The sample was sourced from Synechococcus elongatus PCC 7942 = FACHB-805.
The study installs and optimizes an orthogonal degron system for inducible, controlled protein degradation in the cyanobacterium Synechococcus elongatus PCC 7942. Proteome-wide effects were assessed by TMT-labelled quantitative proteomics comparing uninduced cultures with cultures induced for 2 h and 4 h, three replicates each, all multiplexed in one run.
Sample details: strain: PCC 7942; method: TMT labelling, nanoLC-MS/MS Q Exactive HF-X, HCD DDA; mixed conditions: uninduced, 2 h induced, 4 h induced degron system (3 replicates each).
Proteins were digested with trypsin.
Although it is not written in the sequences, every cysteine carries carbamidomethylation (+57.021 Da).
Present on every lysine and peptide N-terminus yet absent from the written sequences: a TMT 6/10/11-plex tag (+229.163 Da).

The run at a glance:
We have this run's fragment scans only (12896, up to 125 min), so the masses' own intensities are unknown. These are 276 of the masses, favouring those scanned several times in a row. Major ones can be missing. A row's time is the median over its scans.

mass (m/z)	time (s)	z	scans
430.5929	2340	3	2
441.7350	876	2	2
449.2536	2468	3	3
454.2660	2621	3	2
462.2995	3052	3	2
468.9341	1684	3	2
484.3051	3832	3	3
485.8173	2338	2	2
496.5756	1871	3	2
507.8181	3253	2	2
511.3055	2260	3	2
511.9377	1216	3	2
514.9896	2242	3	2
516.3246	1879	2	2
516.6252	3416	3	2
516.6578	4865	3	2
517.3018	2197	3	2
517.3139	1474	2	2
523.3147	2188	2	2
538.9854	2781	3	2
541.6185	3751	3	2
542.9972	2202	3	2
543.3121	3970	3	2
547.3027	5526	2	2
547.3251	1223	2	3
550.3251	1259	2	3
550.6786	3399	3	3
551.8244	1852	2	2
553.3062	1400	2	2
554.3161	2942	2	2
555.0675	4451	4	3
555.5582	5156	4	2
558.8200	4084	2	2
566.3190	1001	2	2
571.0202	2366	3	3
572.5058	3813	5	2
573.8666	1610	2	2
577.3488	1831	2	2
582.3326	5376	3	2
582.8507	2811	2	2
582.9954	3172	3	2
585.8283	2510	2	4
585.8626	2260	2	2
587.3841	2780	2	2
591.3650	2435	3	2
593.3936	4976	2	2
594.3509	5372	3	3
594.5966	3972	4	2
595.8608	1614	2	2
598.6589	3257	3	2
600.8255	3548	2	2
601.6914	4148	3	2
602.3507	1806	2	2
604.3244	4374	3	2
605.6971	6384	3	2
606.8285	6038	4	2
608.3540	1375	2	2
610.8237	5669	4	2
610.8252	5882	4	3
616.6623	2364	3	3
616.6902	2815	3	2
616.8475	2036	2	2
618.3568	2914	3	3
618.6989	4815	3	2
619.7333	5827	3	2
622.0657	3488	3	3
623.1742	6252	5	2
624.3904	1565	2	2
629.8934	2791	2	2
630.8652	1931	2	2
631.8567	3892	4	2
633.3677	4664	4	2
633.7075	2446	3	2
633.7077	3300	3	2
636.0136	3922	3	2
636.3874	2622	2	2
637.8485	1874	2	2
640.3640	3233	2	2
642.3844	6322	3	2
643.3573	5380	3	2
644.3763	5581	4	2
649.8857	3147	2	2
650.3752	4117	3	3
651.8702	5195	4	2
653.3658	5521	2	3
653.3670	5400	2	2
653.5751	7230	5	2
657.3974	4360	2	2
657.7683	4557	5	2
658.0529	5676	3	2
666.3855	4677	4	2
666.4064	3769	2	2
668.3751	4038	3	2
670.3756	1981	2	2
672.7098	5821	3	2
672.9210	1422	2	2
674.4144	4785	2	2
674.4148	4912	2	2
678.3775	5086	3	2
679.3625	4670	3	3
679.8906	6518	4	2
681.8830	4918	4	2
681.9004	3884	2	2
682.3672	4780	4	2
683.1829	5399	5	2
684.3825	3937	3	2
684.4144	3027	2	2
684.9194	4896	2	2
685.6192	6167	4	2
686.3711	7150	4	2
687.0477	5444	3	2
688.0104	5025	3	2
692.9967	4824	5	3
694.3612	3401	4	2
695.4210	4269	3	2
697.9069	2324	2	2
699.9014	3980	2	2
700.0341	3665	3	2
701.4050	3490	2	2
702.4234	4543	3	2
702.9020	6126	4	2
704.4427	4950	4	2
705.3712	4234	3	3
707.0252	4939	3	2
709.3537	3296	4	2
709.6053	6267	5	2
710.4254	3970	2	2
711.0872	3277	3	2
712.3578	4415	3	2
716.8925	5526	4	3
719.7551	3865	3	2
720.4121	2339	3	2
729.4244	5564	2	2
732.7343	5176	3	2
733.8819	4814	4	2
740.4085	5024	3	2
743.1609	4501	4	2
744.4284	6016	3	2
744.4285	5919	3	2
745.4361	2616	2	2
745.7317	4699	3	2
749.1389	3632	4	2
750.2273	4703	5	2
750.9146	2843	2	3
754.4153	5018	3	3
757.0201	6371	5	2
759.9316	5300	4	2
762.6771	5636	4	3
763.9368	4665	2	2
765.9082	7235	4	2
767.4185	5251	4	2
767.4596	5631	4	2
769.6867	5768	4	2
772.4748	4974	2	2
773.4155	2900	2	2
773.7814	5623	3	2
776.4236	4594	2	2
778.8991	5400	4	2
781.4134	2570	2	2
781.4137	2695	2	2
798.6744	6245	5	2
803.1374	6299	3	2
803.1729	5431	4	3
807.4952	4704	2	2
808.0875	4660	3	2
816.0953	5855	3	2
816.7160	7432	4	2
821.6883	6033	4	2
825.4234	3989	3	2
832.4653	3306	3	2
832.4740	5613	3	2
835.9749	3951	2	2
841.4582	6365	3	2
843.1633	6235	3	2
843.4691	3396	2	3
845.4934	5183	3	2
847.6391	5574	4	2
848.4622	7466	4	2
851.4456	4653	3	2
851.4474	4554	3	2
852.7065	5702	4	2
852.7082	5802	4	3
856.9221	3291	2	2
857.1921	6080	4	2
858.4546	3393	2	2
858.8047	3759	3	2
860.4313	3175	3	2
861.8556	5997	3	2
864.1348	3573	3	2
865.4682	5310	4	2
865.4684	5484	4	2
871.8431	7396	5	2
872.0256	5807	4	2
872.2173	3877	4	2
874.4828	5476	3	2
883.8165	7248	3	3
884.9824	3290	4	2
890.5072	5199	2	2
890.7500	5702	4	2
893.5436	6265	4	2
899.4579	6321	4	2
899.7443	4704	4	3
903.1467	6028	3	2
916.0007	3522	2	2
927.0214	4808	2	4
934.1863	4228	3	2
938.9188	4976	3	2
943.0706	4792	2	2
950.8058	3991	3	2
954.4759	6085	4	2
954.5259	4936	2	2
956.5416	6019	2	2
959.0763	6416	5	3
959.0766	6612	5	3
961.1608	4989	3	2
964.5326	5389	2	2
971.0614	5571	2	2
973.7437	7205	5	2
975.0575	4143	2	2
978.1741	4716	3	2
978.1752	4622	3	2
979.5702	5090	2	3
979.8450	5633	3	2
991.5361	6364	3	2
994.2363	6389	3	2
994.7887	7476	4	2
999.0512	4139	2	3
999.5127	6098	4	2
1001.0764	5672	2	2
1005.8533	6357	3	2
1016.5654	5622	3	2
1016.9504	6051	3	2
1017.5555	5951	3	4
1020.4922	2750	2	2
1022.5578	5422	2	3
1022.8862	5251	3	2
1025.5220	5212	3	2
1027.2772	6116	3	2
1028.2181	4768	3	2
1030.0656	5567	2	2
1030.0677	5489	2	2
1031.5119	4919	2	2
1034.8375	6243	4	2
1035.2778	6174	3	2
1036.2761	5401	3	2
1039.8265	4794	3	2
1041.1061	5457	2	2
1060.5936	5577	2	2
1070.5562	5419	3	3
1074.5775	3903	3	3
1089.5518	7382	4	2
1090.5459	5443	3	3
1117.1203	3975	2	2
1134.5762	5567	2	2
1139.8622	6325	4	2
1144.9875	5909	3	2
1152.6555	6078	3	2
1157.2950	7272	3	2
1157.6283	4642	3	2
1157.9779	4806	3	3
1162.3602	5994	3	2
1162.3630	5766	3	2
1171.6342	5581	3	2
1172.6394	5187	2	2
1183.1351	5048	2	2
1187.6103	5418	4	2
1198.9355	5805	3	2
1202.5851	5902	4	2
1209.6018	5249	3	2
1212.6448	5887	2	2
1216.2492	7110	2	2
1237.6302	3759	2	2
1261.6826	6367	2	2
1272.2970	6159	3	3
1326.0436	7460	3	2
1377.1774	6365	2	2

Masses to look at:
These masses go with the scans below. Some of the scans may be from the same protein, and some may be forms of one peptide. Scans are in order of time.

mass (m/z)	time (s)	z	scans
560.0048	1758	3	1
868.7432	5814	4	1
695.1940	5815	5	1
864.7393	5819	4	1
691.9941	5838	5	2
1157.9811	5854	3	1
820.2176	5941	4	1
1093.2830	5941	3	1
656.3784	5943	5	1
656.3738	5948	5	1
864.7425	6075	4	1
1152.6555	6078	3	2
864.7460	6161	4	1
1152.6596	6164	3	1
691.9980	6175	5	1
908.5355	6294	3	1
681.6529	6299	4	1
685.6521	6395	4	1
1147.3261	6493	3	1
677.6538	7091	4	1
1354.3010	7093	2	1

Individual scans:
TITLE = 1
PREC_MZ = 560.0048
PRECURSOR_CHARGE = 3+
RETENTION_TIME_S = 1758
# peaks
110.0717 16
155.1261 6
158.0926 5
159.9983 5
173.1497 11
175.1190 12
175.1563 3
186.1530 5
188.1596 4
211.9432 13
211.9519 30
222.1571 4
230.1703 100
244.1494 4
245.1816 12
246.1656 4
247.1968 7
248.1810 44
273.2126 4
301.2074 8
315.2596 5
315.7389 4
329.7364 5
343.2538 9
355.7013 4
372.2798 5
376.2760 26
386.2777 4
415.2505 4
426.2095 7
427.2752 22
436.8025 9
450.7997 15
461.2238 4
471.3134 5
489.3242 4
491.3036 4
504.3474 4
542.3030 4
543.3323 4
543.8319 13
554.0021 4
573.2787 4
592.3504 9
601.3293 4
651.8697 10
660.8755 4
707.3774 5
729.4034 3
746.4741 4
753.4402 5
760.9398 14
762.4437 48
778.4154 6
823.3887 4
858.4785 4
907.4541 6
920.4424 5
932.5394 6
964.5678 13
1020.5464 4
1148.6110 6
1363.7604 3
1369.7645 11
Assignments: 376.2760 -> y1, 491.3036 -> y2, 592.3504 -> y3, 707.3774 -> y4, 778.4154 -> y5, 907.4541 -> y6, 1020.5464 -> y7, 301.2074 -> b1, 329.7364 -> b2^2+, 386.2777 -> b3^2+, 450.7997 -> b4^2+, 543.8319 -> b6^2+, 651.8697 -> b8^2+, 273.2126 -> a1, 554.0021 -> parent-H2O^3+, 230.1703 -> tag ion
Peptide matches:
#1 AKLEADTDK 0.99

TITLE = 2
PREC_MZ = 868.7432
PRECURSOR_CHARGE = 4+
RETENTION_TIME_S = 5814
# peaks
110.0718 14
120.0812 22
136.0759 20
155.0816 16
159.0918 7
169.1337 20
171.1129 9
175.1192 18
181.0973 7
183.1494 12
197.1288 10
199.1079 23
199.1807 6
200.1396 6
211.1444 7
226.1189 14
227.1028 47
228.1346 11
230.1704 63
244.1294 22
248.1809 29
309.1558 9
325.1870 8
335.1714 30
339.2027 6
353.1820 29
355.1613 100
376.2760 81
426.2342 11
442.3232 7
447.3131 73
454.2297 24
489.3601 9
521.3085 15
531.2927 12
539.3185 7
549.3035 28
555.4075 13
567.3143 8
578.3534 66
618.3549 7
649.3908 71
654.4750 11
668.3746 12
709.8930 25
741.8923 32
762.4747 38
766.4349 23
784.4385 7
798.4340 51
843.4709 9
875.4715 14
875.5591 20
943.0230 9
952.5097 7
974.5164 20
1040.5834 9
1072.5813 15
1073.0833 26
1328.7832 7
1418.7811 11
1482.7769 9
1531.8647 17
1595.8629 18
Assignments: 376.2760 -> y1, 447.3131 -> y2, 578.3534 -> y3, 649.3908 -> y4, 762.4747 -> y5, 875.5591 -> y6, 1328.7832 -> y10, 668.3746 -> b7^2+, 1482.7769 -> b8, 741.8923 -> b8^2+, 1595.8629 -> b9, 798.4340 -> b9^2+, 875.4715 -> b11^2+, 974.5164 -> b13^2+, 1072.5813 -> b15^2+, 1418.7811 -> b8-CH4SO, 1531.8647 -> b9-CH4SO, 353.1820 -> internal PGPT, 355.1613 -> internal PEQ, 454.2297 -> internal VPEQ, 549.3035 -> internal PGPTPV, 567.3143 -> internal PEQVL, 230.1704 -> tag ion, 1073.0833 -> b15^2+ M+1
Peptide matches:
#1 MEDKLM[+15.9949]LM[+15.9949]IPGPTPVPEQVLLAMAK 0.45
#2 M[+15.9949]EDKLMLM[+15.9949]IPGPTPVPEQVLLAMAK 0.40
#3 M[+15.9949]EDKLM[+15.9949]LMIPGPTPVPEQVLLAMAK 0.10
Localization is not certain.

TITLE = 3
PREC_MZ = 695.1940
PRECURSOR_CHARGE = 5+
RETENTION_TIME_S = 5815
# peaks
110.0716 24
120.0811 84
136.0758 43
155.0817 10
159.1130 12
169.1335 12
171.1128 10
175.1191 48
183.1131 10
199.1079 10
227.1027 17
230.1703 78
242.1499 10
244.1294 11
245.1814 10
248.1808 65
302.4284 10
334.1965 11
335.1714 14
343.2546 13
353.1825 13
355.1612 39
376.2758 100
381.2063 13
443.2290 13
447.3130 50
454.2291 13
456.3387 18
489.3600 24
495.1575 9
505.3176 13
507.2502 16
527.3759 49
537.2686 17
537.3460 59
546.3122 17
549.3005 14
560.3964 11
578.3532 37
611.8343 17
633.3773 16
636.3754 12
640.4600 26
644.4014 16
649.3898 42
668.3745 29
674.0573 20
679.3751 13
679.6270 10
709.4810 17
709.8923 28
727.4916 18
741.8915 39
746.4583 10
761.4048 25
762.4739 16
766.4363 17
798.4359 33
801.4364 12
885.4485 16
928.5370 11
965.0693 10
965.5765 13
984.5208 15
Assignments: 376.2758 -> y1, 447.3130 -> y2, 578.3532 -> y3, 649.3898 -> y4, 762.4739 -> y5, 546.3122 -> b5^2+, 611.8343 -> b6^2+, 668.3745 -> b7^2+, 741.8915 -> b8^2+, 798.4359 -> b9^2+, 353.1825 -> internal PGPT, 355.1612 -> internal PEQ, 454.2291 -> internal VPEQ, 549.3005 -> internal PGPTPV, 230.1703 -> tag ion
Peptide matches:
#1 M[+15.9949]EDKLMLM[+15.9949]IPGPTPVPEQVLLAMAK 0.85
#2 MEDKLM[+15.9949]LM[+15.9949]IPGPTPVPEQVLLAMAK 0.05
Localization is not certain.

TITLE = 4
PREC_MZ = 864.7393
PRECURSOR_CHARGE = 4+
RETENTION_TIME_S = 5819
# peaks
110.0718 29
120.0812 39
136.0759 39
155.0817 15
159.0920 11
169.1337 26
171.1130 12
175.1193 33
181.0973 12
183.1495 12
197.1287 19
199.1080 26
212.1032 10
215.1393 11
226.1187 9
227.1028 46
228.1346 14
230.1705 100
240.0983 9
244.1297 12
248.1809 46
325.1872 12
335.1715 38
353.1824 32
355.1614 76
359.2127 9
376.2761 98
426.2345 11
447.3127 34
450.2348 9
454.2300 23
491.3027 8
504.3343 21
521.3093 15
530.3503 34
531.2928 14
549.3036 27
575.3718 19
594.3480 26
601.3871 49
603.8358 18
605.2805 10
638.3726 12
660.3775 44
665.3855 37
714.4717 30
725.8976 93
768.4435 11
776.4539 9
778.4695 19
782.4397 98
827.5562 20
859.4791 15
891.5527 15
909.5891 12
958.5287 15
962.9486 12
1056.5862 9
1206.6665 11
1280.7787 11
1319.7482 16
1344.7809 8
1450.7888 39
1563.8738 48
Against scan 3, this peptide measures about 16.01 Da lighter. Shared peaks include that scan's y1 and y2. Moved by the same mass, divided by the ion's charge: scan 3's b6^2+ to 603.8358, b7^2+ to 660.3775.
Assignments: 376.2761 -> y1, 447.3127 -> y2, 594.3480 -> y3, 665.3855 -> y4, 778.4695 -> y5, 891.5527 -> y6, 1344.7809 -> y10, 605.2805 -> b3, 1206.6665 -> b6, 603.8358 -> b6^2+, 1319.7482 -> b7, 660.3775 -> b7^2+, 1450.7888 -> b8, 725.8976 -> b8^2+, 1563.8738 -> b9, 782.4397 -> b9^2+, 859.4791 -> b11^2+, 958.5287 -> b13^2+, 1056.5862 -> b15^2+, 530.3503 -> y3-CH4SO, 601.3871 -> y4-CH4SO, 714.4717 -> y5-CH4SO, 827.5562 -> y6-CH4SO, 1280.7787 -> y10-CH4SO, 353.1824 -> internal PGPT, 355.1614 -> internal PEQ, 450.2348 -> internal PGPTP, 454.2300 -> internal VPEQ, 549.3036 -> internal PGPTPV, 230.1705 -> tag ion
Peptide matches:
#1 MEDKLMLMIPGPTPVPEQVLLAM[+15.9949]AK 0.99

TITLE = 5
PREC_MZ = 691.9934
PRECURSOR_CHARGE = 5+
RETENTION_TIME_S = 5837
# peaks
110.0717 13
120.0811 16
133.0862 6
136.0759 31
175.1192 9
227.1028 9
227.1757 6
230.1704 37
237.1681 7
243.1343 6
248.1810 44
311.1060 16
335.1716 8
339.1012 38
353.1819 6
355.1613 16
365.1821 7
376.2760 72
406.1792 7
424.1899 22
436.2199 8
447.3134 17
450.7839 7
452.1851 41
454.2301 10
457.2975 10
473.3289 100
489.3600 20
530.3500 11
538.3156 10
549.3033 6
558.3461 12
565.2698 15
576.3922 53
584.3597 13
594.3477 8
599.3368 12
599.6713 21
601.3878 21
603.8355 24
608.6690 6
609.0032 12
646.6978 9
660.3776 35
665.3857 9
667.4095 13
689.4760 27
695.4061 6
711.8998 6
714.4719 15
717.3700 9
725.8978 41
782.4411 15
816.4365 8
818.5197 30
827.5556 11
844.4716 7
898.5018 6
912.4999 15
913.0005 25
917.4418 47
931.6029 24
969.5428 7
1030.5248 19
Same neutral mass as scan 4, at another charge and at about the same time. Shared peaks include scan 4's b6^2+, b7^2+, b8^2+, b9^2+, y1, y2, y3 and y4.
Assignments: 376.2760 -> y1, 447.3134 -> y2, 594.3477 -> y3, 665.3857 -> y4, 538.3156 -> b5^2+, 603.8355 -> b6^2+, 660.3776 -> b7^2+, 725.8978 -> b8^2+, 782.4411 -> b9^2+, 530.3500 -> y3-CH4SO, 601.3878 -> y4-CH4SO, 714.4719 -> y5-CH4SO, 827.5556 -> y6-CH4SO, 353.1819 -> internal PGPT, 355.1613 -> internal PEQ, 454.2301 -> internal VPEQ, 549.3033 -> internal PGPTPV, 230.1704 -> tag ion
Peptide matches:
#1 MEDKLMLMIPGPTPVPEQVLLAM[+15.9949]AK 0.90

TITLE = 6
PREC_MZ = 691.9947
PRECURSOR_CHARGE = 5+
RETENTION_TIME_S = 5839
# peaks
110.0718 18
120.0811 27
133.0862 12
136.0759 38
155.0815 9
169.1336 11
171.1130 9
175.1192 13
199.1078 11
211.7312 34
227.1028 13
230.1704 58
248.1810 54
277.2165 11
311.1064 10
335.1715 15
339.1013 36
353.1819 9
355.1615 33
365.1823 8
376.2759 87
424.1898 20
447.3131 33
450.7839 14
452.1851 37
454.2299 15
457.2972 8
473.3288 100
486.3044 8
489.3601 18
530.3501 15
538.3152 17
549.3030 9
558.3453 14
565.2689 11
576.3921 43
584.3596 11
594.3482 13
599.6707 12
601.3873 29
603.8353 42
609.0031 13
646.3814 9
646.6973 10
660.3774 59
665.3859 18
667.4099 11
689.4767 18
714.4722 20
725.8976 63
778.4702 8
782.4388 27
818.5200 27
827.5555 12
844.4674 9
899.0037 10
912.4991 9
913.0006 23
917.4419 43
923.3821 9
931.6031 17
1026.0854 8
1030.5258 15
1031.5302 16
The same precursor as scan 5 and at about the same time. Recurring here: scan 5's b6^2+, b7^2+, b8^2+, b9^2+, y1, y2, y3 and y4.
Assignments: 376.2759 -> y1, 447.3131 -> y2, 594.3482 -> y3, 665.3859 -> y4, 778.4702 -> y5, 538.3152 -> b5^2+, 603.8353 -> b6^2+, 660.3774 -> b7^2+, 725.8976 -> b8^2+, 782.4388 -> b9^2+, 530.3501 -> y3-CH4SO, 601.3873 -> y4-CH4SO, 714.4722 -> y5-CH4SO, 827.5555 -> y6-CH4SO, 899.0037 -> b12-H2O^2+, 353.1819 -> internal PGPT, 355.1615 -> internal PEQ, 454.2299 -> internal VPEQ, 549.3030 -> internal PGPTPV, 230.1704 -> tag ion
Peptide matches:
#1 MEDKLMLMIPGPTPVPEQVLLAM[+15.9949]AK 0.90

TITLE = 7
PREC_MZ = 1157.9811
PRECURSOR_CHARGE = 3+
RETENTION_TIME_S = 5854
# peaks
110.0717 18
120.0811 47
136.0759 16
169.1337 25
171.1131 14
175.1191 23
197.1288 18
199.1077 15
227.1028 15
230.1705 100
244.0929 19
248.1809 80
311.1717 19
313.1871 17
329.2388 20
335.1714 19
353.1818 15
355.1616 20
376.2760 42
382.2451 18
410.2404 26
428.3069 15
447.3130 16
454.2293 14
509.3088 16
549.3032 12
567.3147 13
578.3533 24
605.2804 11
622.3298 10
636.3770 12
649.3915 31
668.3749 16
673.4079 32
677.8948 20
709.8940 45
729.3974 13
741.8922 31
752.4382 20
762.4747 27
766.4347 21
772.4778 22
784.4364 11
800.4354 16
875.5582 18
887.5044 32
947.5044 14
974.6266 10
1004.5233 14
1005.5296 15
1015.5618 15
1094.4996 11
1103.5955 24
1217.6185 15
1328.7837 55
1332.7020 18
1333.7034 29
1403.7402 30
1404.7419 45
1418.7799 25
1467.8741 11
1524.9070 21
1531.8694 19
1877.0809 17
Same neutral mass as scan 3, at another charge. A modification may sit on another residue here, which would move the fragments between the two sites. Shared peaks include that scan's b7^2+, b8^2+, y1, y2, y3, y4 and y5.
Assignments: 376.2760 -> y1, 447.3130 -> y2, 578.3533 -> y3, 649.3915 -> y4, 762.4747 -> y5, 875.5582 -> y6, 974.6266 -> y7, 1328.7837 -> y10, 1524.9070 -> y12, 1877.0809 -> y16, 605.2804 -> b3, 668.3749 -> b7^2+, 741.8922 -> b8^2+, 1418.7799 -> b8-CH4SO, 1531.8694 -> b9-CH4SO, 353.1818 -> internal PGPT, 355.1616 -> internal PEQ, 454.2293 -> internal VPEQ, 549.3032 -> internal PGPTPV, 567.3147 -> internal PEQVL, 230.1705 -> tag ion
Peptide matches:
#1 MEDKLM[+15.9949]LM[+15.9949]IPGPTPVPEQVLLAMAK 0.95

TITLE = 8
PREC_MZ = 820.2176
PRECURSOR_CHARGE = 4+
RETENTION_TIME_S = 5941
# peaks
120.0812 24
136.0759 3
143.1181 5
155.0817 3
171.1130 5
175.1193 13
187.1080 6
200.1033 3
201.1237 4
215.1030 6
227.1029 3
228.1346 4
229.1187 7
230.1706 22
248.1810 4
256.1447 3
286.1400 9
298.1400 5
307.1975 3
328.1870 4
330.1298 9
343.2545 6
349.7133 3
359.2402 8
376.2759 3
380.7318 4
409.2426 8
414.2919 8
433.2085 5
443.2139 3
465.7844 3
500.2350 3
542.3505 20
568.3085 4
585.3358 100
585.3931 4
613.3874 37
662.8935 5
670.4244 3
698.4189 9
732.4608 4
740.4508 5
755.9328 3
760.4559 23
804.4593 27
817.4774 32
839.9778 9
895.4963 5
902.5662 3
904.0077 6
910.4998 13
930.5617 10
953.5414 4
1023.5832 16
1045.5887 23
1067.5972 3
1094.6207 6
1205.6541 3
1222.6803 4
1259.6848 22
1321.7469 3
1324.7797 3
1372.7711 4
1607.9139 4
Assignments: 175.1193 -> y1, 359.2402 -> y3, 585.3358 -> y5, 910.4998 -> y8, 1324.7797 -> y10, 662.8935 -> y10^2+, 755.9328 -> y11^2+, 1607.9139 -> y12, 804.4593 -> y12^2+, 839.9778 -> y13^2+, 904.0077 -> y14^2+, 953.5414 -> y15^2+, 1067.5972 -> y17^2+, 343.2545 -> b1, 414.2919 -> b2, 542.3505 -> b3, 613.3874 -> b4, 760.4559 -> b5, 817.4774 -> b6, 930.5617 -> b7, 1045.5887 -> b8, 1259.6848 -> b10, 1372.7711 -> b11, 568.3085 -> y5-NH3, 895.4963 -> y14-NH3^2+, 1222.6803 -> y20-NH3^2+, 585.3931 -> a4, 732.4608 -> a5, 902.5662 -> a7, 143.1181 -> internal GL-CO, 171.1130 -> internal GL, 187.1080 -> internal DV-CO, 200.1033 -> internal AQ, 201.1237 -> internal LD-CO, 215.1030 -> internal DV, 227.1029 -> internal PE, 228.1346 -> internal VQ, 229.1187 -> internal LD, 286.1400 -> internal GLD, 298.1400 -> internal PEA, 328.1870 -> internal LDV, 330.1298 -> internal DVD, 433.2085 -> internal FGLD, 443.2139 -> internal LDVD, 698.4189 -> internal PWGK, 120.0812 -> F immonium, 230.1706 -> tag ion
Peptide matches:
#1 LAQAFGLDVDLVQAPWGKPLDPEAIR 0.98

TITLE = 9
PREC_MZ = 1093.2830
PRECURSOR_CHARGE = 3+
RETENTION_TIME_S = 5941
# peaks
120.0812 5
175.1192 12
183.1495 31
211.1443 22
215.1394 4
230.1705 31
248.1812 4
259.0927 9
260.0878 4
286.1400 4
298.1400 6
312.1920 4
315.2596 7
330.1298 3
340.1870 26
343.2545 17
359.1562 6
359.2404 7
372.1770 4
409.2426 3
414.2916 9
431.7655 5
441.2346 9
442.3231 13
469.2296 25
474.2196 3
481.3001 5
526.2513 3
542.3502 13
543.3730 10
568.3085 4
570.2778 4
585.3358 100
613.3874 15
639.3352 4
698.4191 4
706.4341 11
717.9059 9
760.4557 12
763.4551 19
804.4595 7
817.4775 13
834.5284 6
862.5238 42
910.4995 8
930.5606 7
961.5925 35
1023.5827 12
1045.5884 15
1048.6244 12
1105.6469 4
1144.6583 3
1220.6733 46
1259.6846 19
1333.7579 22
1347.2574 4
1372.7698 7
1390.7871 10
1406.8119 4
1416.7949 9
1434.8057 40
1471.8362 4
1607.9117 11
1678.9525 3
The same neutral mass as scan 8, at another charge and at about the same time. Recurring here: scan 8's b10, b11, y1, y3, y5, y8, y12 and y12^2+.
Assignments: 175.1192 -> y1, 359.2404 -> y3, 585.3358 -> y5, 910.4995 -> y8, 1607.9117 -> y12, 804.4595 -> y12^2+, 1678.9525 -> y13, 343.2545 -> b1, 414.2916 -> b2, 542.3502 -> b3, 613.3874 -> b4, 760.4557 -> b5, 817.4775 -> b6, 930.5606 -> b7, 1045.5884 -> b8, 1144.6583 -> b9, 1259.6846 -> b10, 1372.7698 -> b11, 1471.8362 -> b12, 1347.2574 -> b21^2+, 568.3085 -> y5-NH3, 315.2596 -> a1, 286.1400 -> internal GLD, 298.1400 -> internal PEA, 330.1298 -> internal DVD, 698.4191 -> internal PWGK, 120.0812 -> F immonium, 230.1705 -> tag ion
Peptide matches:
#1 LAQAFGLDVDLVQAPWGKPLDPEAIR 0.99

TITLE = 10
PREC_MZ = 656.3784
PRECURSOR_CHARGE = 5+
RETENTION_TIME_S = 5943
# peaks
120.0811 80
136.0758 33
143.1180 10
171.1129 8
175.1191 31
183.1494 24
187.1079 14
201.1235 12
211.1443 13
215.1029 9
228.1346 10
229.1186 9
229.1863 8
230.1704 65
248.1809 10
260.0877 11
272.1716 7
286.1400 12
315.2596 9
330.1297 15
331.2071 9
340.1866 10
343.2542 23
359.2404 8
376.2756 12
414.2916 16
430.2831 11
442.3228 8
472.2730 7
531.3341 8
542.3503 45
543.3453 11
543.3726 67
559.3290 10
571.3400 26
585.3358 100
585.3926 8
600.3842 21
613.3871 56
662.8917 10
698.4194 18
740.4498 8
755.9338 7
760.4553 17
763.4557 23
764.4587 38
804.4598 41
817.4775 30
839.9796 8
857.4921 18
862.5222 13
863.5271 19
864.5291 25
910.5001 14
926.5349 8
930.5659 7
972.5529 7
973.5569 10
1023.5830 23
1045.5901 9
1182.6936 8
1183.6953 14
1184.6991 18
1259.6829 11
Same neutral mass as scan 8, in a different charge state and at about the same time. Shared peaks include that scan's y1, y3, y5, y8, y10^2+, y11^2+, y12^2+ and y13^2+.
Assignments: 175.1191 -> y1, 359.2404 -> y3, 585.3358 -> y5, 910.5001 -> y8, 662.8917 -> y10^2+, 755.9338 -> y11^2+, 804.4598 -> y12^2+, 839.9796 -> y13^2+, 343.2542 -> b1, 414.2916 -> b2, 542.3503 -> b3, 613.3871 -> b4, 760.4553 -> b5, 817.4775 -> b6, 930.5659 -> b7, 1045.5901 -> b8, 1259.6829 -> b10, 315.2596 -> a1, 585.3926 -> a4, 143.1180 -> internal GL-CO, 171.1129 -> internal GL, 183.1494 -> internal PL-CO, 187.1079 -> internal DV-CO, 201.1235 -> internal LD-CO, 211.1443 -> internal PL, 215.1029 -> internal DV, 228.1346 -> internal VQ, 229.1186 -> internal LD, 286.1400 -> internal GLD, 330.1297 -> internal DVD, 698.4194 -> internal PWGK, 120.0811 -> F immonium, 230.1704 -> tag ion
Peptide matches:
#1 LAQAFGLDVDLVQAPWGKPLDPEAIR 0.90

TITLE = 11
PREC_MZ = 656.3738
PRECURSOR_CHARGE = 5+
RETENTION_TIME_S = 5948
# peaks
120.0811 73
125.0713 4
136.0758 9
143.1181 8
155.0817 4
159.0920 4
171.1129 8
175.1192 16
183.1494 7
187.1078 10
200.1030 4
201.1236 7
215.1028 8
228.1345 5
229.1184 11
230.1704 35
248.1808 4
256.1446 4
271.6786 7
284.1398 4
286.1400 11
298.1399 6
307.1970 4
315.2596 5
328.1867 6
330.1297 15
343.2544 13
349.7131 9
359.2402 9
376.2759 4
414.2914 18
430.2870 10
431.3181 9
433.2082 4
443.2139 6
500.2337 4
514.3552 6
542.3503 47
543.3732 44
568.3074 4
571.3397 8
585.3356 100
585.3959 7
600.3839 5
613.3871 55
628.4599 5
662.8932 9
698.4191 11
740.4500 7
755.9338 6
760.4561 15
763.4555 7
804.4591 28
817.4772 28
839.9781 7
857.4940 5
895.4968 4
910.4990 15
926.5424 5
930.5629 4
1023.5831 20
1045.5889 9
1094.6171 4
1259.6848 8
The same neutral mass as scan 9, at another charge and at about the same time. The peaks in common include scan 9's b7, b8, b10, y1, y3, y5, y8 and y12^2+.
Assignments: 175.1192 -> y1, 359.2402 -> y3, 585.3356 -> y5, 910.4990 -> y8, 662.8932 -> y10^2+, 755.9338 -> y11^2+, 804.4591 -> y12^2+, 839.9781 -> y13^2+, 343.2544 -> b1, 414.2914 -> b2, 542.3503 -> b3, 613.3871 -> b4, 760.4561 -> b5, 817.4772 -> b6, 930.5629 -> b7, 1045.5889 -> b8, 1259.6848 -> b10, 568.3074 -> y5-NH3, 895.4968 -> y14-NH3^2+, 315.2596 -> a1, 514.3552 -> a3, 585.3959 -> a4, 143.1181 -> internal GL-CO, 171.1129 -> internal GL, 187.1078 -> internal DV-CO, 200.1030 -> internal AQ, 201.1236 -> internal LD-CO, 215.1028 -> internal DV, 228.1345 -> internal VQ, 229.1184 -> internal LD, 256.1446 -> internal PW-CO, 284.1398 -> internal PW, 286.1400 -> internal GLD, 298.1399 -> internal PEA, 328.1867 -> internal LDV, 330.1297 -> internal DVD, 433.2082 -> internal FGLD, 443.2139 -> internal LDVD, 698.4191 -> internal PWGK, 120.0811 -> F immonium, 159.0920 -> W immonium, 230.1704 -> tag ion
Peptide matches:
#1 LAQAFGLDVDLVQAPWGKPLDPEAIR 0.98

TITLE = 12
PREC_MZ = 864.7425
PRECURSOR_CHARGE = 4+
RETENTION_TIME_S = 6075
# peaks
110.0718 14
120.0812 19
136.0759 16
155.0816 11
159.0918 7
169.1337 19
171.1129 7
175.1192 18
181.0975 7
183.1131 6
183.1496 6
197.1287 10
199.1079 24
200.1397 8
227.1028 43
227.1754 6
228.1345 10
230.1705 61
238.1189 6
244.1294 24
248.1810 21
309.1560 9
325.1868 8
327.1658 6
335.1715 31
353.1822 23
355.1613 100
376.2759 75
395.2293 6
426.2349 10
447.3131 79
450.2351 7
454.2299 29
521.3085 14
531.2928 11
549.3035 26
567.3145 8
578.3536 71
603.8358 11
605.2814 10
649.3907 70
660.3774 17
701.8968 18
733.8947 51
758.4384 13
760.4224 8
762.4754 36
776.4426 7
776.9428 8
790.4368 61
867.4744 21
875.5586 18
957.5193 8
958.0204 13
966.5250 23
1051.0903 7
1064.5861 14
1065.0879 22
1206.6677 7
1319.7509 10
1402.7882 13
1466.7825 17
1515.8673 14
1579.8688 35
The same neutral mass as scan 6, at another charge, but 4 min later. A modification may sit on another residue here, which would move the fragments between the two sites. Recurring here: that scan's b6^2+, b7^2+, y1 and y2.
Assignments: 376.2759 -> y1, 447.3131 -> y2, 578.3536 -> y3, 649.3907 -> y4, 762.4754 -> y5, 875.5586 -> y6, 605.2814 -> b3, 1206.6677 -> b6, 603.8358 -> b6^2+, 1319.7509 -> b7, 660.3774 -> b7^2+, 1466.7825 -> b8, 733.8947 -> b8^2+, 1579.8688 -> b9, 790.4368 -> b9^2+, 867.4744 -> b11^2+, 966.5250 -> b13^2+, 1064.5861 -> b15^2+, 1402.7882 -> b8-CH4SO, 1515.8673 -> b9-CH4SO, 957.5193 -> b13-H2O^2+, 958.0204 -> b13-NH3^2+, 155.0816 -> internal PG, 169.1337 -> internal PV-CO, 171.1129 -> internal PT-CO, 181.0975 -> internal PT-H2O, 197.1287 -> internal PV, 199.1079 -> internal PT, 200.1397 -> internal QV-CO, 227.1028 -> internal PE, 227.1754 -> internal LL, 228.1345 -> internal QV, 353.1822 -> internal PGPT, 355.1613 -> internal PEQ, 395.2293 -> internal PTPV, 450.2351 -> internal PGPTP, 454.2299 -> internal VPEQ, 549.3035 -> internal PGPTPV, 567.3145 -> internal PEQVL, 230.1705 -> tag ion, 1065.0879 -> b15^2+ M+1
Peptide matches:
#1 MEDKLMLM[+15.9949]IPGPTPVPEQVLLAMAK 0.99

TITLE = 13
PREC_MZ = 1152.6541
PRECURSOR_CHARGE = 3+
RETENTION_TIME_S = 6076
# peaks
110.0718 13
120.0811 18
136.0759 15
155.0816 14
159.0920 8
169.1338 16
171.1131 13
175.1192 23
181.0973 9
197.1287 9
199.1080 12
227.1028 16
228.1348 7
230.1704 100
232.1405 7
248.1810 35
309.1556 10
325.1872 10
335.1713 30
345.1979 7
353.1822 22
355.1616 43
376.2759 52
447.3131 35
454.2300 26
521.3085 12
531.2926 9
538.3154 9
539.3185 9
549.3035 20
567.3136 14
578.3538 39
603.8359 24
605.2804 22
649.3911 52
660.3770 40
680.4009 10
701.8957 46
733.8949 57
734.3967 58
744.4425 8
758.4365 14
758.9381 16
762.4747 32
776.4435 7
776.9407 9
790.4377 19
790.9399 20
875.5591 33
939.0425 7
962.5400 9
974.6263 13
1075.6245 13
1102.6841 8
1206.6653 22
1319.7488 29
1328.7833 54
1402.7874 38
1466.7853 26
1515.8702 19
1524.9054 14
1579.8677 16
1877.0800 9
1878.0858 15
Same neutral mass as scan 12, in a different charge state and at about the same time. The peaks in common include scan 12's b9, b9^2+, y1, y2, y3, y4, y5 and y6.
Assignments: 376.2759 -> y1, 447.3131 -> y2, 578.3538 -> y3, 649.3911 -> y4, 762.4747 -> y5, 875.5591 -> y6, 974.6263 -> y7, 1102.6841 -> y8, 1328.7833 -> y10, 1524.9054 -> y12, 1877.0800 -> y16, 939.0425 -> y16^2+, 605.2804 -> b3, 962.5400 -> b4, 1075.6245 -> b5, 538.3154 -> b5^2+, 1206.6653 -> b6, 603.8359 -> b6^2+, 1319.7488 -> b7, 660.3770 -> b7^2+, 1466.7853 -> b8, 733.8949 -> b8^2+, 1579.8677 -> b9, 790.4377 -> b9^2+, 1402.7874 -> b8-CH4SO, 1515.8702 -> b9-CH4SO, 155.0816 -> internal PG, 169.1338 -> internal PV-CO, 171.1131 -> internal PT-CO, 181.0973 -> internal PT-H2O, 197.1287 -> internal PV, 199.1080 -> internal PT, 227.1028 -> internal PE, 228.1348 -> internal QV, 353.1822 -> internal PGPT, 355.1616 -> internal PEQ, 454.2300 -> internal VPEQ, 549.3035 -> internal PGPTPV, 567.3136 -> internal PEQVL, 680.4009 -> internal PEQVLL, 230.1704 -> tag ion, 734.3967 -> b8^2+ M+1, 790.9399 -> b9^2+ M+1, 1878.0858 -> y16 M+1
Peptide matches:
#1 MEDKLMLM[+15.9949]IPGPTPVPEQVLLAMAK 0.99

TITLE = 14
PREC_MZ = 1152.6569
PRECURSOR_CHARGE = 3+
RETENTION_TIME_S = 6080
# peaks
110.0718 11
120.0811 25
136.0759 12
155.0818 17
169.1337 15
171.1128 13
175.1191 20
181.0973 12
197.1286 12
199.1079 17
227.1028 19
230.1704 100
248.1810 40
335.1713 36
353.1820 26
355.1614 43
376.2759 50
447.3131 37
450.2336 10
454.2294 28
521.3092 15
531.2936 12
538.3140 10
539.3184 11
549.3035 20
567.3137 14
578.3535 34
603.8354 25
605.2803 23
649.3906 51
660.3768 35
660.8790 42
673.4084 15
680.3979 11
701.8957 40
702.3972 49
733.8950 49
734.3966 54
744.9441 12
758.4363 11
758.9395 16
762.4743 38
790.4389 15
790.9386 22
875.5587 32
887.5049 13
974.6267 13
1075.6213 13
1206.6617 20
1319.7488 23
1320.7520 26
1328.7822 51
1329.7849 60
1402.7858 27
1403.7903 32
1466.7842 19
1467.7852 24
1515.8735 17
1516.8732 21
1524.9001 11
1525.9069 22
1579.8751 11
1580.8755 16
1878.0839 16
The same neutral mass as scan 12, at another charge and at about the same time. The peaks in common include scan 12's b9, b9^2+, y1, y2, y3, y4, y5 and y6.
Assignments: 376.2759 -> y1, 447.3131 -> y2, 578.3535 -> y3, 649.3906 -> y4, 762.4743 -> y5, 875.5587 -> y6, 974.6267 -> y7, 1328.7822 -> y10, 1524.9001 -> y12, 605.2803 -> b3, 1075.6213 -> b5, 538.3140 -> b5^2+, 1206.6617 -> b6, 603.8354 -> b6^2+, 1319.7488 -> b7, 660.3768 -> b7^2+, 1466.7842 -> b8, 733.8950 -> b8^2+, 1579.8751 -> b9, 790.4389 -> b9^2+, 1402.7858 -> b8-CH4SO, 1515.8735 -> b9-CH4SO, 353.1820 -> internal PGPT, 355.1614 -> internal PEQ, 450.2336 -> internal PGPTP, 454.2294 -> internal VPEQ, 549.3035 -> internal PGPTPV, 567.3137 -> internal PEQVL, 680.3979 -> internal PEQVLL, 230.1704 -> tag ion, 660.8790 -> b7^2+ M+1, 734.3966 -> b8^2+ M+1, 790.9386 -> b9^2+ M+1, 1320.7520 -> b7 M+1, 1329.7849 -> y10 M+1, 1403.7903 -> b8-CH4SO M+1, 1467.7852 -> b8 M+1, 1516.8732 -> b9-CH4SO M+1, 1580.8755 -> b9 M+1
Peptide matches:
#1 MEDKLMLM[+15.9949]IPGPTPVPEQVLLAMAK 0.99

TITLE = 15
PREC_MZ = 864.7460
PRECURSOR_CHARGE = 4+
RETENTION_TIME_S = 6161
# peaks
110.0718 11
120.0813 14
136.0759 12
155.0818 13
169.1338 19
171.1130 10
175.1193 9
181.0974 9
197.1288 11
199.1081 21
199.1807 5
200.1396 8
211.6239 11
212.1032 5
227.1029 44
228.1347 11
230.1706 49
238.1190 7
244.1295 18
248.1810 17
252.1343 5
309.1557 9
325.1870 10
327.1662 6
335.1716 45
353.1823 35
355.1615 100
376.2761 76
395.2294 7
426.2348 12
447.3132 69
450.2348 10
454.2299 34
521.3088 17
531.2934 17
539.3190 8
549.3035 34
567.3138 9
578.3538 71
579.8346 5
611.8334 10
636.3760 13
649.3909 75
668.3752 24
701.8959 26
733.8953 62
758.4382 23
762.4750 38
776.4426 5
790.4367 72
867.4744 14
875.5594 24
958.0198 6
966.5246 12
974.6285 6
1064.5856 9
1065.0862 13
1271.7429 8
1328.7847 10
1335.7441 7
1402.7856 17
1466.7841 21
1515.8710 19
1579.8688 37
Same neutral mass as scan 14, in a different charge state. A modification may sit on another residue here, which would move the fragments between the two sites. The peaks in common include scan 14's y1, y2, y3, y4, y5, y6, y7 and y10.
Assignments: 376.2761 -> y1, 447.3132 -> y2, 578.3538 -> y3, 649.3909 -> y4, 762.4750 -> y5, 875.5594 -> y6, 974.6285 -> y7, 1328.7847 -> y10, 611.8334 -> b6^2+, 1335.7441 -> b7, 668.3752 -> b7^2+, 1466.7841 -> b8, 733.8953 -> b8^2+, 1579.8688 -> b9, 790.4367 -> b9^2+, 867.4744 -> b11^2+, 966.5246 -> b13^2+, 1064.5856 -> b15^2+, 1271.7429 -> b7-CH4SO, 1402.7856 -> b8-CH4SO, 1515.8710 -> b9-CH4SO, 958.0198 -> b13-NH3^2+, 155.0818 -> internal PG, 169.1338 -> internal PV-CO, 171.1130 -> internal PT-CO, 181.0974 -> internal PT-H2O, 197.1288 -> internal PV, 199.1081 -> internal PT, 200.1396 -> internal QV-CO, 227.1029 -> internal PE, 228.1347 -> internal QV, 252.1343 -> internal PGP, 353.1823 -> internal PGPT, 355.1615 -> internal PEQ, 395.2294 -> internal PTPV, 450.2348 -> internal PGPTP, 454.2299 -> internal VPEQ, 549.3035 -> internal PGPTPV, 567.3138 -> internal PEQVL, 230.1706 -> tag ion, 1065.0862 -> b15^2+ M+1
Peptide matches:
#1 MEDKLM[+15.9949]LMIPGPTPVPEQVLLAMAK 0.55
#2 M[+15.9949]EDKLMLMIPGPTPVPEQVLLAMAK 0.40
Localization is not certain.

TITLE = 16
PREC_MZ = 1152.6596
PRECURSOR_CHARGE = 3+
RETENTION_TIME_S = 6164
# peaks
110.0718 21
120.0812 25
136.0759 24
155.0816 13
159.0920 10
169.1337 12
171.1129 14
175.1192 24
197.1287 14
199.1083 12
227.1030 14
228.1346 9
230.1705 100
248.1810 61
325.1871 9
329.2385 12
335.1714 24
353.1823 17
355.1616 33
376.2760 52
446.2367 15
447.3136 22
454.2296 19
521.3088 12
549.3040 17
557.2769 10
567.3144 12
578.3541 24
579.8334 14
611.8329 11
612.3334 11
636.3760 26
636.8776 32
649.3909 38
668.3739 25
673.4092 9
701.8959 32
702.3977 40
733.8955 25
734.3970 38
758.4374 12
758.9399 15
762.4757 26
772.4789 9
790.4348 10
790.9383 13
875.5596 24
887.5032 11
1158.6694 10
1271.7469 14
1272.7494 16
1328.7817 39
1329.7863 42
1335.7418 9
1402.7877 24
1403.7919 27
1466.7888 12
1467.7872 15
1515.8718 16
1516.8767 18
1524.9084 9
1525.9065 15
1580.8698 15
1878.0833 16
Same precursor as scan 14. A modification may sit on another residue here, which would move the fragments between the two sites. Recurring here: scan 14's y1, y2, y3, y4, y5, y6, y10 and y12.
Assignments: 376.2760 -> y1, 447.3136 -> y2, 578.3541 -> y3, 649.3909 -> y4, 762.4757 -> y5, 875.5596 -> y6, 1328.7817 -> y10, 1524.9084 -> y12, 611.8329 -> b6^2+, 1335.7418 -> b7, 668.3739 -> b7^2+, 1466.7888 -> b8, 733.8955 -> b8^2+, 790.4348 -> b9^2+, 557.2769 -> b3-CH4SO, 1271.7469 -> b7-CH4SO, 1402.7877 -> b8-CH4SO, 1515.8718 -> b9-CH4SO, 353.1823 -> internal PGPT, 355.1616 -> internal PEQ, 454.2296 -> internal VPEQ, 549.3040 -> internal PGPTPV, 567.3144 -> internal PEQVL, 230.1705 -> tag ion, 612.3334 -> b6^2+ M+1, 734.3970 -> b8^2+ M+1, 790.9383 -> b9^2+ M+1, 1272.7494 -> b7-CH4SO M+1, 1329.7863 -> y10 M+1, 1403.7919 -> b8-CH4SO M+1, 1467.7872 -> b8 M+1, 1516.8767 -> b9-CH4SO M+1, 1525.9065 -> y12 M+1
Peptide matches:
#1 M[+15.9949]EDKLMLMIPGPTPVPEQVLLAMAK 0.60
#2 MEDKLM[+15.9949]LMIPGPTPVPEQVLLAMAK 0.40
Localization is not certain.

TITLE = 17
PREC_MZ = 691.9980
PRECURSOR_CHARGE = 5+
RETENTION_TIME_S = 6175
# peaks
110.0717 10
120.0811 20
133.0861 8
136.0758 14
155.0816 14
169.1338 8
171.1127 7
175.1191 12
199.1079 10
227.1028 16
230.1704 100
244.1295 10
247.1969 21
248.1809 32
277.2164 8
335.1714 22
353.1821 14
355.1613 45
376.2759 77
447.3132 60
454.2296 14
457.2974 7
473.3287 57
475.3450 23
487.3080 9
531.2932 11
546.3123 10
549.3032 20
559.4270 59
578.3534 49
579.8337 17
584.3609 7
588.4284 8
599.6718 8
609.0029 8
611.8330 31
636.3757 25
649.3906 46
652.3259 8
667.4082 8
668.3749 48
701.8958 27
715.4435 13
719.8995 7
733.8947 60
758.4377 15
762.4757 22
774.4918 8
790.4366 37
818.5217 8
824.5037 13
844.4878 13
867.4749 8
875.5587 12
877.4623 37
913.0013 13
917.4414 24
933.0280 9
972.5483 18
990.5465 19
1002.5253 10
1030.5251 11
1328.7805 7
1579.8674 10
Same neutral mass as scan 14, in a different charge state, but 2 min later. A modification may sit on another residue here, which would move the fragments between the two sites. The peaks in common include scan 14's b9^2+, y1, y2, y3, y4, y5, y6 and y10.
Assignments: 376.2759 -> y1, 447.3132 -> y2, 578.3534 -> y3, 649.3906 -> y4, 762.4757 -> y5, 875.5587 -> y6, 1328.7805 -> y10, 546.3123 -> b5^2+, 611.8330 -> b6^2+, 668.3749 -> b7^2+, 733.8947 -> b8^2+, 1579.8674 -> b9, 790.4366 -> b9^2+, 867.4749 -> b11^2+, 353.1821 -> internal PGPT, 355.1613 -> internal PEQ, 454.2296 -> internal VPEQ, 549.3032 -> internal PGPTPV, 230.1704 -> tag ion
Peptide matches:
#1 M[+15.9949]EDKLMLMIPGPTPVPEQVLLAMAK 0.90
#2 MEDKLM[+15.9949]LMIPGPTPVPEQVLLAMAK 0.10
Localization is not certain.
Likely co-fragmented peptide: GLSFQDLIQEGSLGLIR, 3+, precursor 692.40. Ions: 175.1191 -> y1, 487.3080 -> b3, 715.4435 -> y7, 844.4878 -> y8, 877.4623 -> b6, 972.5483 -> y9, 990.5465 -> b7

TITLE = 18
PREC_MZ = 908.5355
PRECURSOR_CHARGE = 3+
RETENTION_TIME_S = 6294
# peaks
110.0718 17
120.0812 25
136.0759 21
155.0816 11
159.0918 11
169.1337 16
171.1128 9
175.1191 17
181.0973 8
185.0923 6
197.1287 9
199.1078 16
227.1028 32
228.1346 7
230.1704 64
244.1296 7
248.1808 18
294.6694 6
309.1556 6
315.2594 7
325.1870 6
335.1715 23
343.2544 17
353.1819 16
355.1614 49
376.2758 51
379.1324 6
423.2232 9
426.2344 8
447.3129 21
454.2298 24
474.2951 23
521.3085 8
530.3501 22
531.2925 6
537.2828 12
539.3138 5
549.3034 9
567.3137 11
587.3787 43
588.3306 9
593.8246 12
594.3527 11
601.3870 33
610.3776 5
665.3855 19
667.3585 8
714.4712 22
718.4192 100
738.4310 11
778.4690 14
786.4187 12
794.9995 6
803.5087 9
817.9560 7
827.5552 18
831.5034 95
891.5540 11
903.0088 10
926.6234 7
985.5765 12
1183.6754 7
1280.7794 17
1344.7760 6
Relative to scan 4, this peptide measures about 732.34 Da lighter. Recurring here: scan 4's y1, y2, y3, y4, y5, y6 and y10.
Assignments: 376.2758 -> y1, 447.3129 -> y2, 594.3527 -> y3, 665.3855 -> y4, 778.4690 -> y5, 891.5540 -> y6, 1344.7760 -> y10, 343.2544 -> b1, 474.2951 -> b2, 587.3787 -> b3, 718.4192 -> b4, 831.5034 -> b5, 985.5765 -> b7, 1183.6754 -> b9, 530.3501 -> y3-CH4SO, 601.3870 -> y4-CH4SO, 714.4712 -> y5-CH4SO, 827.5552 -> y6-CH4SO, 926.6234 -> y7-CH4SO, 1280.7794 -> y10-CH4SO, 315.2594 -> a1, 803.5087 -> a5, 353.1819 -> internal PGPT, 355.1614 -> internal PEQ, 423.2232 -> internal PVPE, 454.2298 -> internal VPEQ, 549.3034 -> internal PGPTPV, 567.3137 -> internal PEQVL, 230.1704 -> tag ion
Peptide matches:
#1 LMLMIPGPTPVPEQVLLAM[+15.9949]AK 0.90

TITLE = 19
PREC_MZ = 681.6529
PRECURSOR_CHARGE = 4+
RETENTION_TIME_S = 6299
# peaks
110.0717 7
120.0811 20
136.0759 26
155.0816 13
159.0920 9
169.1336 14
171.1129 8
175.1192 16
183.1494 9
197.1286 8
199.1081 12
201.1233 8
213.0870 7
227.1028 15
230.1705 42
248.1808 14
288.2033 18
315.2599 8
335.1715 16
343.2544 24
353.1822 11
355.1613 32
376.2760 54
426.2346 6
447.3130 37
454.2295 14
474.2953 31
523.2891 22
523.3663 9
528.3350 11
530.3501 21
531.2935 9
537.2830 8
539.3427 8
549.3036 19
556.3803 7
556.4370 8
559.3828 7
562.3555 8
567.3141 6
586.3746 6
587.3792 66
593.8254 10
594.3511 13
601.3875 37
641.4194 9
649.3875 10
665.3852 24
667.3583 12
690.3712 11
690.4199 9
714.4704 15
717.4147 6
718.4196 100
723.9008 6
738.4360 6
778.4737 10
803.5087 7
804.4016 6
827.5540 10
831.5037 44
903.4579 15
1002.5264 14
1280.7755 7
The same neutral mass as scan 18, in a different charge state and at about the same time. Shared peaks include that scan's b3, b4, b5, y1, y2, y3, y4 and y5.
Assignments: 376.2760 -> y1, 447.3130 -> y2, 594.3511 -> y3, 665.3852 -> y4, 778.4737 -> y5, 343.2544 -> b1, 474.2953 -> b2, 587.3792 -> b3, 718.4196 -> b4, 831.5037 -> b5, 530.3501 -> y3-CH4SO, 601.3875 -> y4-CH4SO, 714.4704 -> y5-CH4SO, 827.5540 -> y6-CH4SO, 1280.7755 -> y10-CH4SO, 315.2599 -> a1, 559.3828 -> a3, 690.4199 -> a4, 803.5087 -> a5, 353.1822 -> internal PGPT, 355.1613 -> internal PEQ, 454.2295 -> internal VPEQ, 549.3036 -> internal PGPTPV, 567.3141 -> internal PEQVL, 230.1705 -> tag ion
Peptide matches:
#1 LMLMIPGPTPVPEQVLLAM[+15.9949]AK 0.99

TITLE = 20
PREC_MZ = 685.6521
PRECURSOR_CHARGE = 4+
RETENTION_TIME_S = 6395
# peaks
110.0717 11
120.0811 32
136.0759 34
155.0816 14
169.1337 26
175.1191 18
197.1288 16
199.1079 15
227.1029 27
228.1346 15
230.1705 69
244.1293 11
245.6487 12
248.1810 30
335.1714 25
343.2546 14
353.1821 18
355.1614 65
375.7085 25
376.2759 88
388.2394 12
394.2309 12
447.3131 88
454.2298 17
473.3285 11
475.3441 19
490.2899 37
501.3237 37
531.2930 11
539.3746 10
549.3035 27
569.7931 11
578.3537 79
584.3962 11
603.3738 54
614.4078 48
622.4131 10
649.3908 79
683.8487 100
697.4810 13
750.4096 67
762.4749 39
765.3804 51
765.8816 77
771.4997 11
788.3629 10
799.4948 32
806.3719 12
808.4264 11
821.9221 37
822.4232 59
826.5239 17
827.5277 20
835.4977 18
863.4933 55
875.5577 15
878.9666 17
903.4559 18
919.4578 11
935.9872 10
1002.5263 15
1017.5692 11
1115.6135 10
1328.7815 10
Compared with scan 18, this peptide measures about 15.99 Da heavier. Shared peaks include scan 18's b1, y1 and y2. Moved by the same mass: scan 18's b2 to 490.2899, b3 to 603.3738.
Assignments: 376.2759 -> y1, 447.3131 -> y2, 578.3537 -> y3, 649.3908 -> y4, 762.4749 -> y5, 875.5577 -> y6, 1328.7815 -> y10, 343.2546 -> b1, 490.2899 -> b2, 603.3738 -> b3, 750.4096 -> b4, 863.4933 -> b5, 1017.5692 -> b7, 539.3746 -> b3-CH4SO, 799.4948 -> b5-CH4SO, 835.4977 -> a5, 353.1821 -> internal PGPT, 355.1614 -> internal PEQ, 454.2298 -> internal VPEQ, 549.3035 -> internal PGPTPV, 230.1705 -> tag ion
Peptide matches:
#1 LM[+15.9949]LM[+15.9949]IPGPTPVPEQVLLAMAK 0.90

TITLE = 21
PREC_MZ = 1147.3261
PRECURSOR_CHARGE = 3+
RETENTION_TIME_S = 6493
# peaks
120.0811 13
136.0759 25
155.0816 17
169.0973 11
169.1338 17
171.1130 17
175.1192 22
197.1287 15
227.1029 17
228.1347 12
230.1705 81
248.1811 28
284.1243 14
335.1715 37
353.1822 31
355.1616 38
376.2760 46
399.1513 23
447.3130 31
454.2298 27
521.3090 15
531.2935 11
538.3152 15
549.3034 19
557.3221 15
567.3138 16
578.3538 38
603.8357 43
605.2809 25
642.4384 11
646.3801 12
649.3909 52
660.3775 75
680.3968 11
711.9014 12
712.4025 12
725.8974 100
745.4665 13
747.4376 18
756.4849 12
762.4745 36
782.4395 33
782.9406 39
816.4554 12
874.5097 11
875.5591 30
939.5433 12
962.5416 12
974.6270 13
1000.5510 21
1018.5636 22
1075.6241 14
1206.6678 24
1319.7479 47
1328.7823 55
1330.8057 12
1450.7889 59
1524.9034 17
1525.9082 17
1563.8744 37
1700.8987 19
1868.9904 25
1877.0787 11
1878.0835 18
Relative to scan 4, the neutral mass is about 15.97 Da lighter. Recurring here: scan 4's b7, b7^2+, b8, b8^2+, b9, b9^2+, y1 and y2. Shifted by that mass: scan 4's y10 to 1328.7823.
Assignments: 376.2760 -> y1, 447.3130 -> y2, 578.3538 -> y3, 649.3909 -> y4, 762.4745 -> y5, 875.5591 -> y6, 974.6270 -> y7, 1328.7823 -> y10, 1524.9034 -> y12, 1877.0787 -> y16, 605.2809 -> b3, 962.5416 -> b4, 1075.6241 -> b5, 538.3152 -> b5^2+, 1206.6678 -> b6, 603.8357 -> b6^2+, 1319.7479 -> b7, 660.3775 -> b7^2+, 1450.7889 -> b8, 725.8974 -> b8^2+, 1563.8744 -> b9, 782.4395 -> b9^2+, 155.0816 -> internal PG, 169.1338 -> internal PV-CO, 197.1287 -> internal PV, 227.1029 -> internal PE, 228.1347 -> internal QV, 353.1822 -> internal PGPT, 355.1616 -> internal PEQ, 454.2298 -> internal VPEQ, 549.3034 -> internal PGPTPV, 567.3138 -> internal PEQVL, 680.3968 -> internal PEQVLL, 230.1705 -> tag ion, 782.9406 -> b9^2+ M+1, 1525.9082 -> y12 M+1, 1878.0835 -> y16 M+1
Peptide matches:
#1 MEDKLMLMIPGPTPVPEQVLLAMAK 0.99

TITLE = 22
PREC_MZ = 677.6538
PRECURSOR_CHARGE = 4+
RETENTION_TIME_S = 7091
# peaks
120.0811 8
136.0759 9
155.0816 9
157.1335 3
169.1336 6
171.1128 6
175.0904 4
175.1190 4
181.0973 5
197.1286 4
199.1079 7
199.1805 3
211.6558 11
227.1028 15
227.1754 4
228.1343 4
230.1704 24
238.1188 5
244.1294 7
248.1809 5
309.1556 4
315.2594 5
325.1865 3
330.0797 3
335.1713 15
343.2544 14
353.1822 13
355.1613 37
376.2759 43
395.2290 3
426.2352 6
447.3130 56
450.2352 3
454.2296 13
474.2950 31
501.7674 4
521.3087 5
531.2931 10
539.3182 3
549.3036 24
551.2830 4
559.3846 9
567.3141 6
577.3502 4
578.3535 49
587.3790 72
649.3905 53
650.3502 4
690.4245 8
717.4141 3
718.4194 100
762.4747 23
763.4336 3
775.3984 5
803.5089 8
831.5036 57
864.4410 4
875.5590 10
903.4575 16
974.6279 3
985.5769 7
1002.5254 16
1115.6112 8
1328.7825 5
Relative to scan 19, the neutral mass is about 16.00 Da lighter. The peaks in common include scan 19's b1, b2, b3, b4, b5, y1 and y2. Shifted by that mass: that scan's y3 to 578.3535, y4 to 649.3905, y5 to 762.4747.
Assignments: 376.2759 -> y1, 447.3130 -> y2, 578.3535 -> y3, 649.3905 -> y4, 762.4747 -> y5, 875.5590 -> y6, 974.6279 -> y7, 1328.7825 -> y10, 343.2544 -> b1, 474.2950 -> b2, 587.3790 -> b3, 718.4194 -> b4, 831.5036 -> b5, 985.5769 -> b7, 315.2594 -> a1, 559.3846 -> a3, 690.4245 -> a4, 803.5089 -> a5, 155.0816 -> internal PG, 169.1336 -> internal PV-CO, 171.1128 -> internal PT-CO, 181.0973 -> internal PT-H2O, 197.1286 -> internal PV, 199.1079 -> internal PT, 199.1805 -> internal LL-CO, 227.1028 -> internal PE, 227.1754 -> internal LL, 228.1343 -> internal QV, 353.1822 -> internal PGPT, 355.1613 -> internal PEQ, 395.2290 -> internal PTPV, 450.2352 -> internal PGPTP, 454.2296 -> internal VPEQ, 549.3036 -> internal PGPTPV, 551.2830 -> internal PVPEQ, 567.3141 -> internal PEQVL, 650.3502 -> internal PVPEQV, 230.1704 -> tag ion
Peptide matches:
#1 LMLMIPGPTPVPEQVLLAMAK 0.99

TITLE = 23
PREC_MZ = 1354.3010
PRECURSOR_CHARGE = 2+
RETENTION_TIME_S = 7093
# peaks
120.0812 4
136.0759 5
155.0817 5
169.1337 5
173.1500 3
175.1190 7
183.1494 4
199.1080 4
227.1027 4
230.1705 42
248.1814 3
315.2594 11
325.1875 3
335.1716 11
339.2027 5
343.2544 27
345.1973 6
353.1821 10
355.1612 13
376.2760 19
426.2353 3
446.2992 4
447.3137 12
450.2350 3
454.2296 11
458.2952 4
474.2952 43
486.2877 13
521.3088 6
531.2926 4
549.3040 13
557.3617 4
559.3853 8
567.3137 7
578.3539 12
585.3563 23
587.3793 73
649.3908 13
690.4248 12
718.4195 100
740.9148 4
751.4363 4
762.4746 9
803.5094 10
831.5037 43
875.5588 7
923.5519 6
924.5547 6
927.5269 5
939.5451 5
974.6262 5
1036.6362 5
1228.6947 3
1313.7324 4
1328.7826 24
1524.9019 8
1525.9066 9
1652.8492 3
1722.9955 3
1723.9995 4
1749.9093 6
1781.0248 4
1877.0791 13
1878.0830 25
Same neutral mass as scan 22, in a different charge state and at about the same time. Recurring here: that scan's y1, y2, y3, y4, y5, y6, y7 and y10.
Assignments: 376.2760 -> y1, 447.3137 -> y2, 578.3539 -> y3, 649.3908 -> y4, 762.4746 -> y5, 875.5588 -> y6, 974.6262 -> y7, 1328.7826 -> y10, 1524.9019 -> y12, 1722.9955 -> y14, 1877.0791 -> y16, 343.2544 -> b1, 474.2952 -> b2, 587.3793 -> b3, 718.4195 -> b4, 831.5037 -> b5, 315.2594 -> a1, 446.2992 -> a2, 559.3853 -> a3, 690.4248 -> a4, 803.5094 -> a5, 155.0817 -> internal PG, 199.1080 -> internal PT, 227.1027 -> internal PE, 353.1821 -> internal PGPT, 355.1612 -> internal PEQ, 450.2350 -> internal PGPTP, 454.2296 -> internal VPEQ, 549.3040 -> internal PGPTPV, 567.3137 -> internal PEQVL, 230.1705 -> tag ion, 1525.9066 -> y12 M+1, 1723.9995 -> y14 M+1, 1878.0830 -> y16 M+1
Peptide matches:
#1 LMLMIPGPTPVPEQVLLAMAK 0.99

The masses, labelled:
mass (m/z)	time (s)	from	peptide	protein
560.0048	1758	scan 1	AKLEADTDK	Serine--glyoxylate transaminase (Q31RU6)
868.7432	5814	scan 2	MEDKLM[+15.9949]LM[+15.9949]IPGPTPVPEQVLLAMAK (site uncertain)	Serine--glyoxylate transaminase (Q31RU6)
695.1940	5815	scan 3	M[+15.9949]EDKLMLM[+15.9949]IPGPTPVPEQVLLAMAK (site uncertain)	Serine--glyoxylate transaminase (Q31RU6)
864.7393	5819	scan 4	MEDKLMLMIPGPTPVPEQVLLAM[+15.9949]AK	Serine--glyoxylate transaminase (Q31RU6)
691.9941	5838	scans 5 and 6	MEDKLMLMIPGPTPVPEQVLLAM[+15.9949]AK	Serine--glyoxylate transaminase (Q31RU6)
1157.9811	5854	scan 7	MEDKLM[+15.9949]LM[+15.9949]IPGPTPVPEQVLLAMAK	Serine--glyoxylate transaminase (Q31RU6)
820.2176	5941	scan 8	LAQAFGLDVDLVQAPWGKPLDPEAIR	Serine--glyoxylate transaminase (Q31RU6)
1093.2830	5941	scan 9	LAQAFGLDVDLVQAPWGKPLDPEAIR	Serine--glyoxylate transaminase (Q31RU6)
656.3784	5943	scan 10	LAQAFGLDVDLVQAPWGKPLDPEAIR	Serine--glyoxylate transaminase (Q31RU6)
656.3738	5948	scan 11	LAQAFGLDVDLVQAPWGKPLDPEAIR	Serine--glyoxylate transaminase (Q31RU6)
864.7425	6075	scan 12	MEDKLMLM[+15.9949]IPGPTPVPEQVLLAMAK	Serine--glyoxylate transaminase (Q31RU6)
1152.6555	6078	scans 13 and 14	MEDKLMLM[+15.9949]IPGPTPVPEQVLLAMAK	Serine--glyoxylate transaminase (Q31RU6)
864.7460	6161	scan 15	MEDKLM[+15.9949]LMIPGPTPVPEQVLLAMAK (site uncertain)	Serine--glyoxylate transaminase (Q31RU6)
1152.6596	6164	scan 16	M[+15.9949]EDKLMLMIPGPTPVPEQVLLAMAK (site uncertain)	Serine--glyoxylate transaminase (Q31RU6)
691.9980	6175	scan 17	M[+15.9949]EDKLMLMIPGPTPVPEQVLLAMAK (site uncertain)	Serine--glyoxylate transaminase (Q31RU6)
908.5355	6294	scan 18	LMLMIPGPTPVPEQVLLAM[+15.9949]AK	Serine--glyoxylate transaminase (Q31RU6)
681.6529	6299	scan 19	LMLMIPGPTPVPEQVLLAM[+15.9949]AK	Serine--glyoxylate transaminase (Q31RU6)
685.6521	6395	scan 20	LM[+15.9949]LM[+15.9949]IPGPTPVPEQVLLAMAK	Serine--glyoxylate transaminase (Q31RU6)
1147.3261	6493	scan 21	MEDKLMLMIPGPTPVPEQVLLAMAK	Serine--glyoxylate transaminase (Q31RU6)
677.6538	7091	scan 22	LMLMIPGPTPVPEQVLLAMAK	Serine--glyoxylate transaminase (Q31RU6)
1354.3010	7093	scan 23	LMLMIPGPTPVPEQVLLAMAK	Serine--glyoxylate transaminase (Q31RU6)

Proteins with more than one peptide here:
- Scans 1, 2, 3, 4, 5, 6, 7, 8, 9, 10, 11, 12, 13, 14, 15, 16, 17, 18, 19, 20, 21, 22 and 23: 4 peptides of Serine--glyoxylate transaminase (Synpcc7942_0191, Q31RU6). These scans cover residues 1-25 and 96-130 of its 382 residues.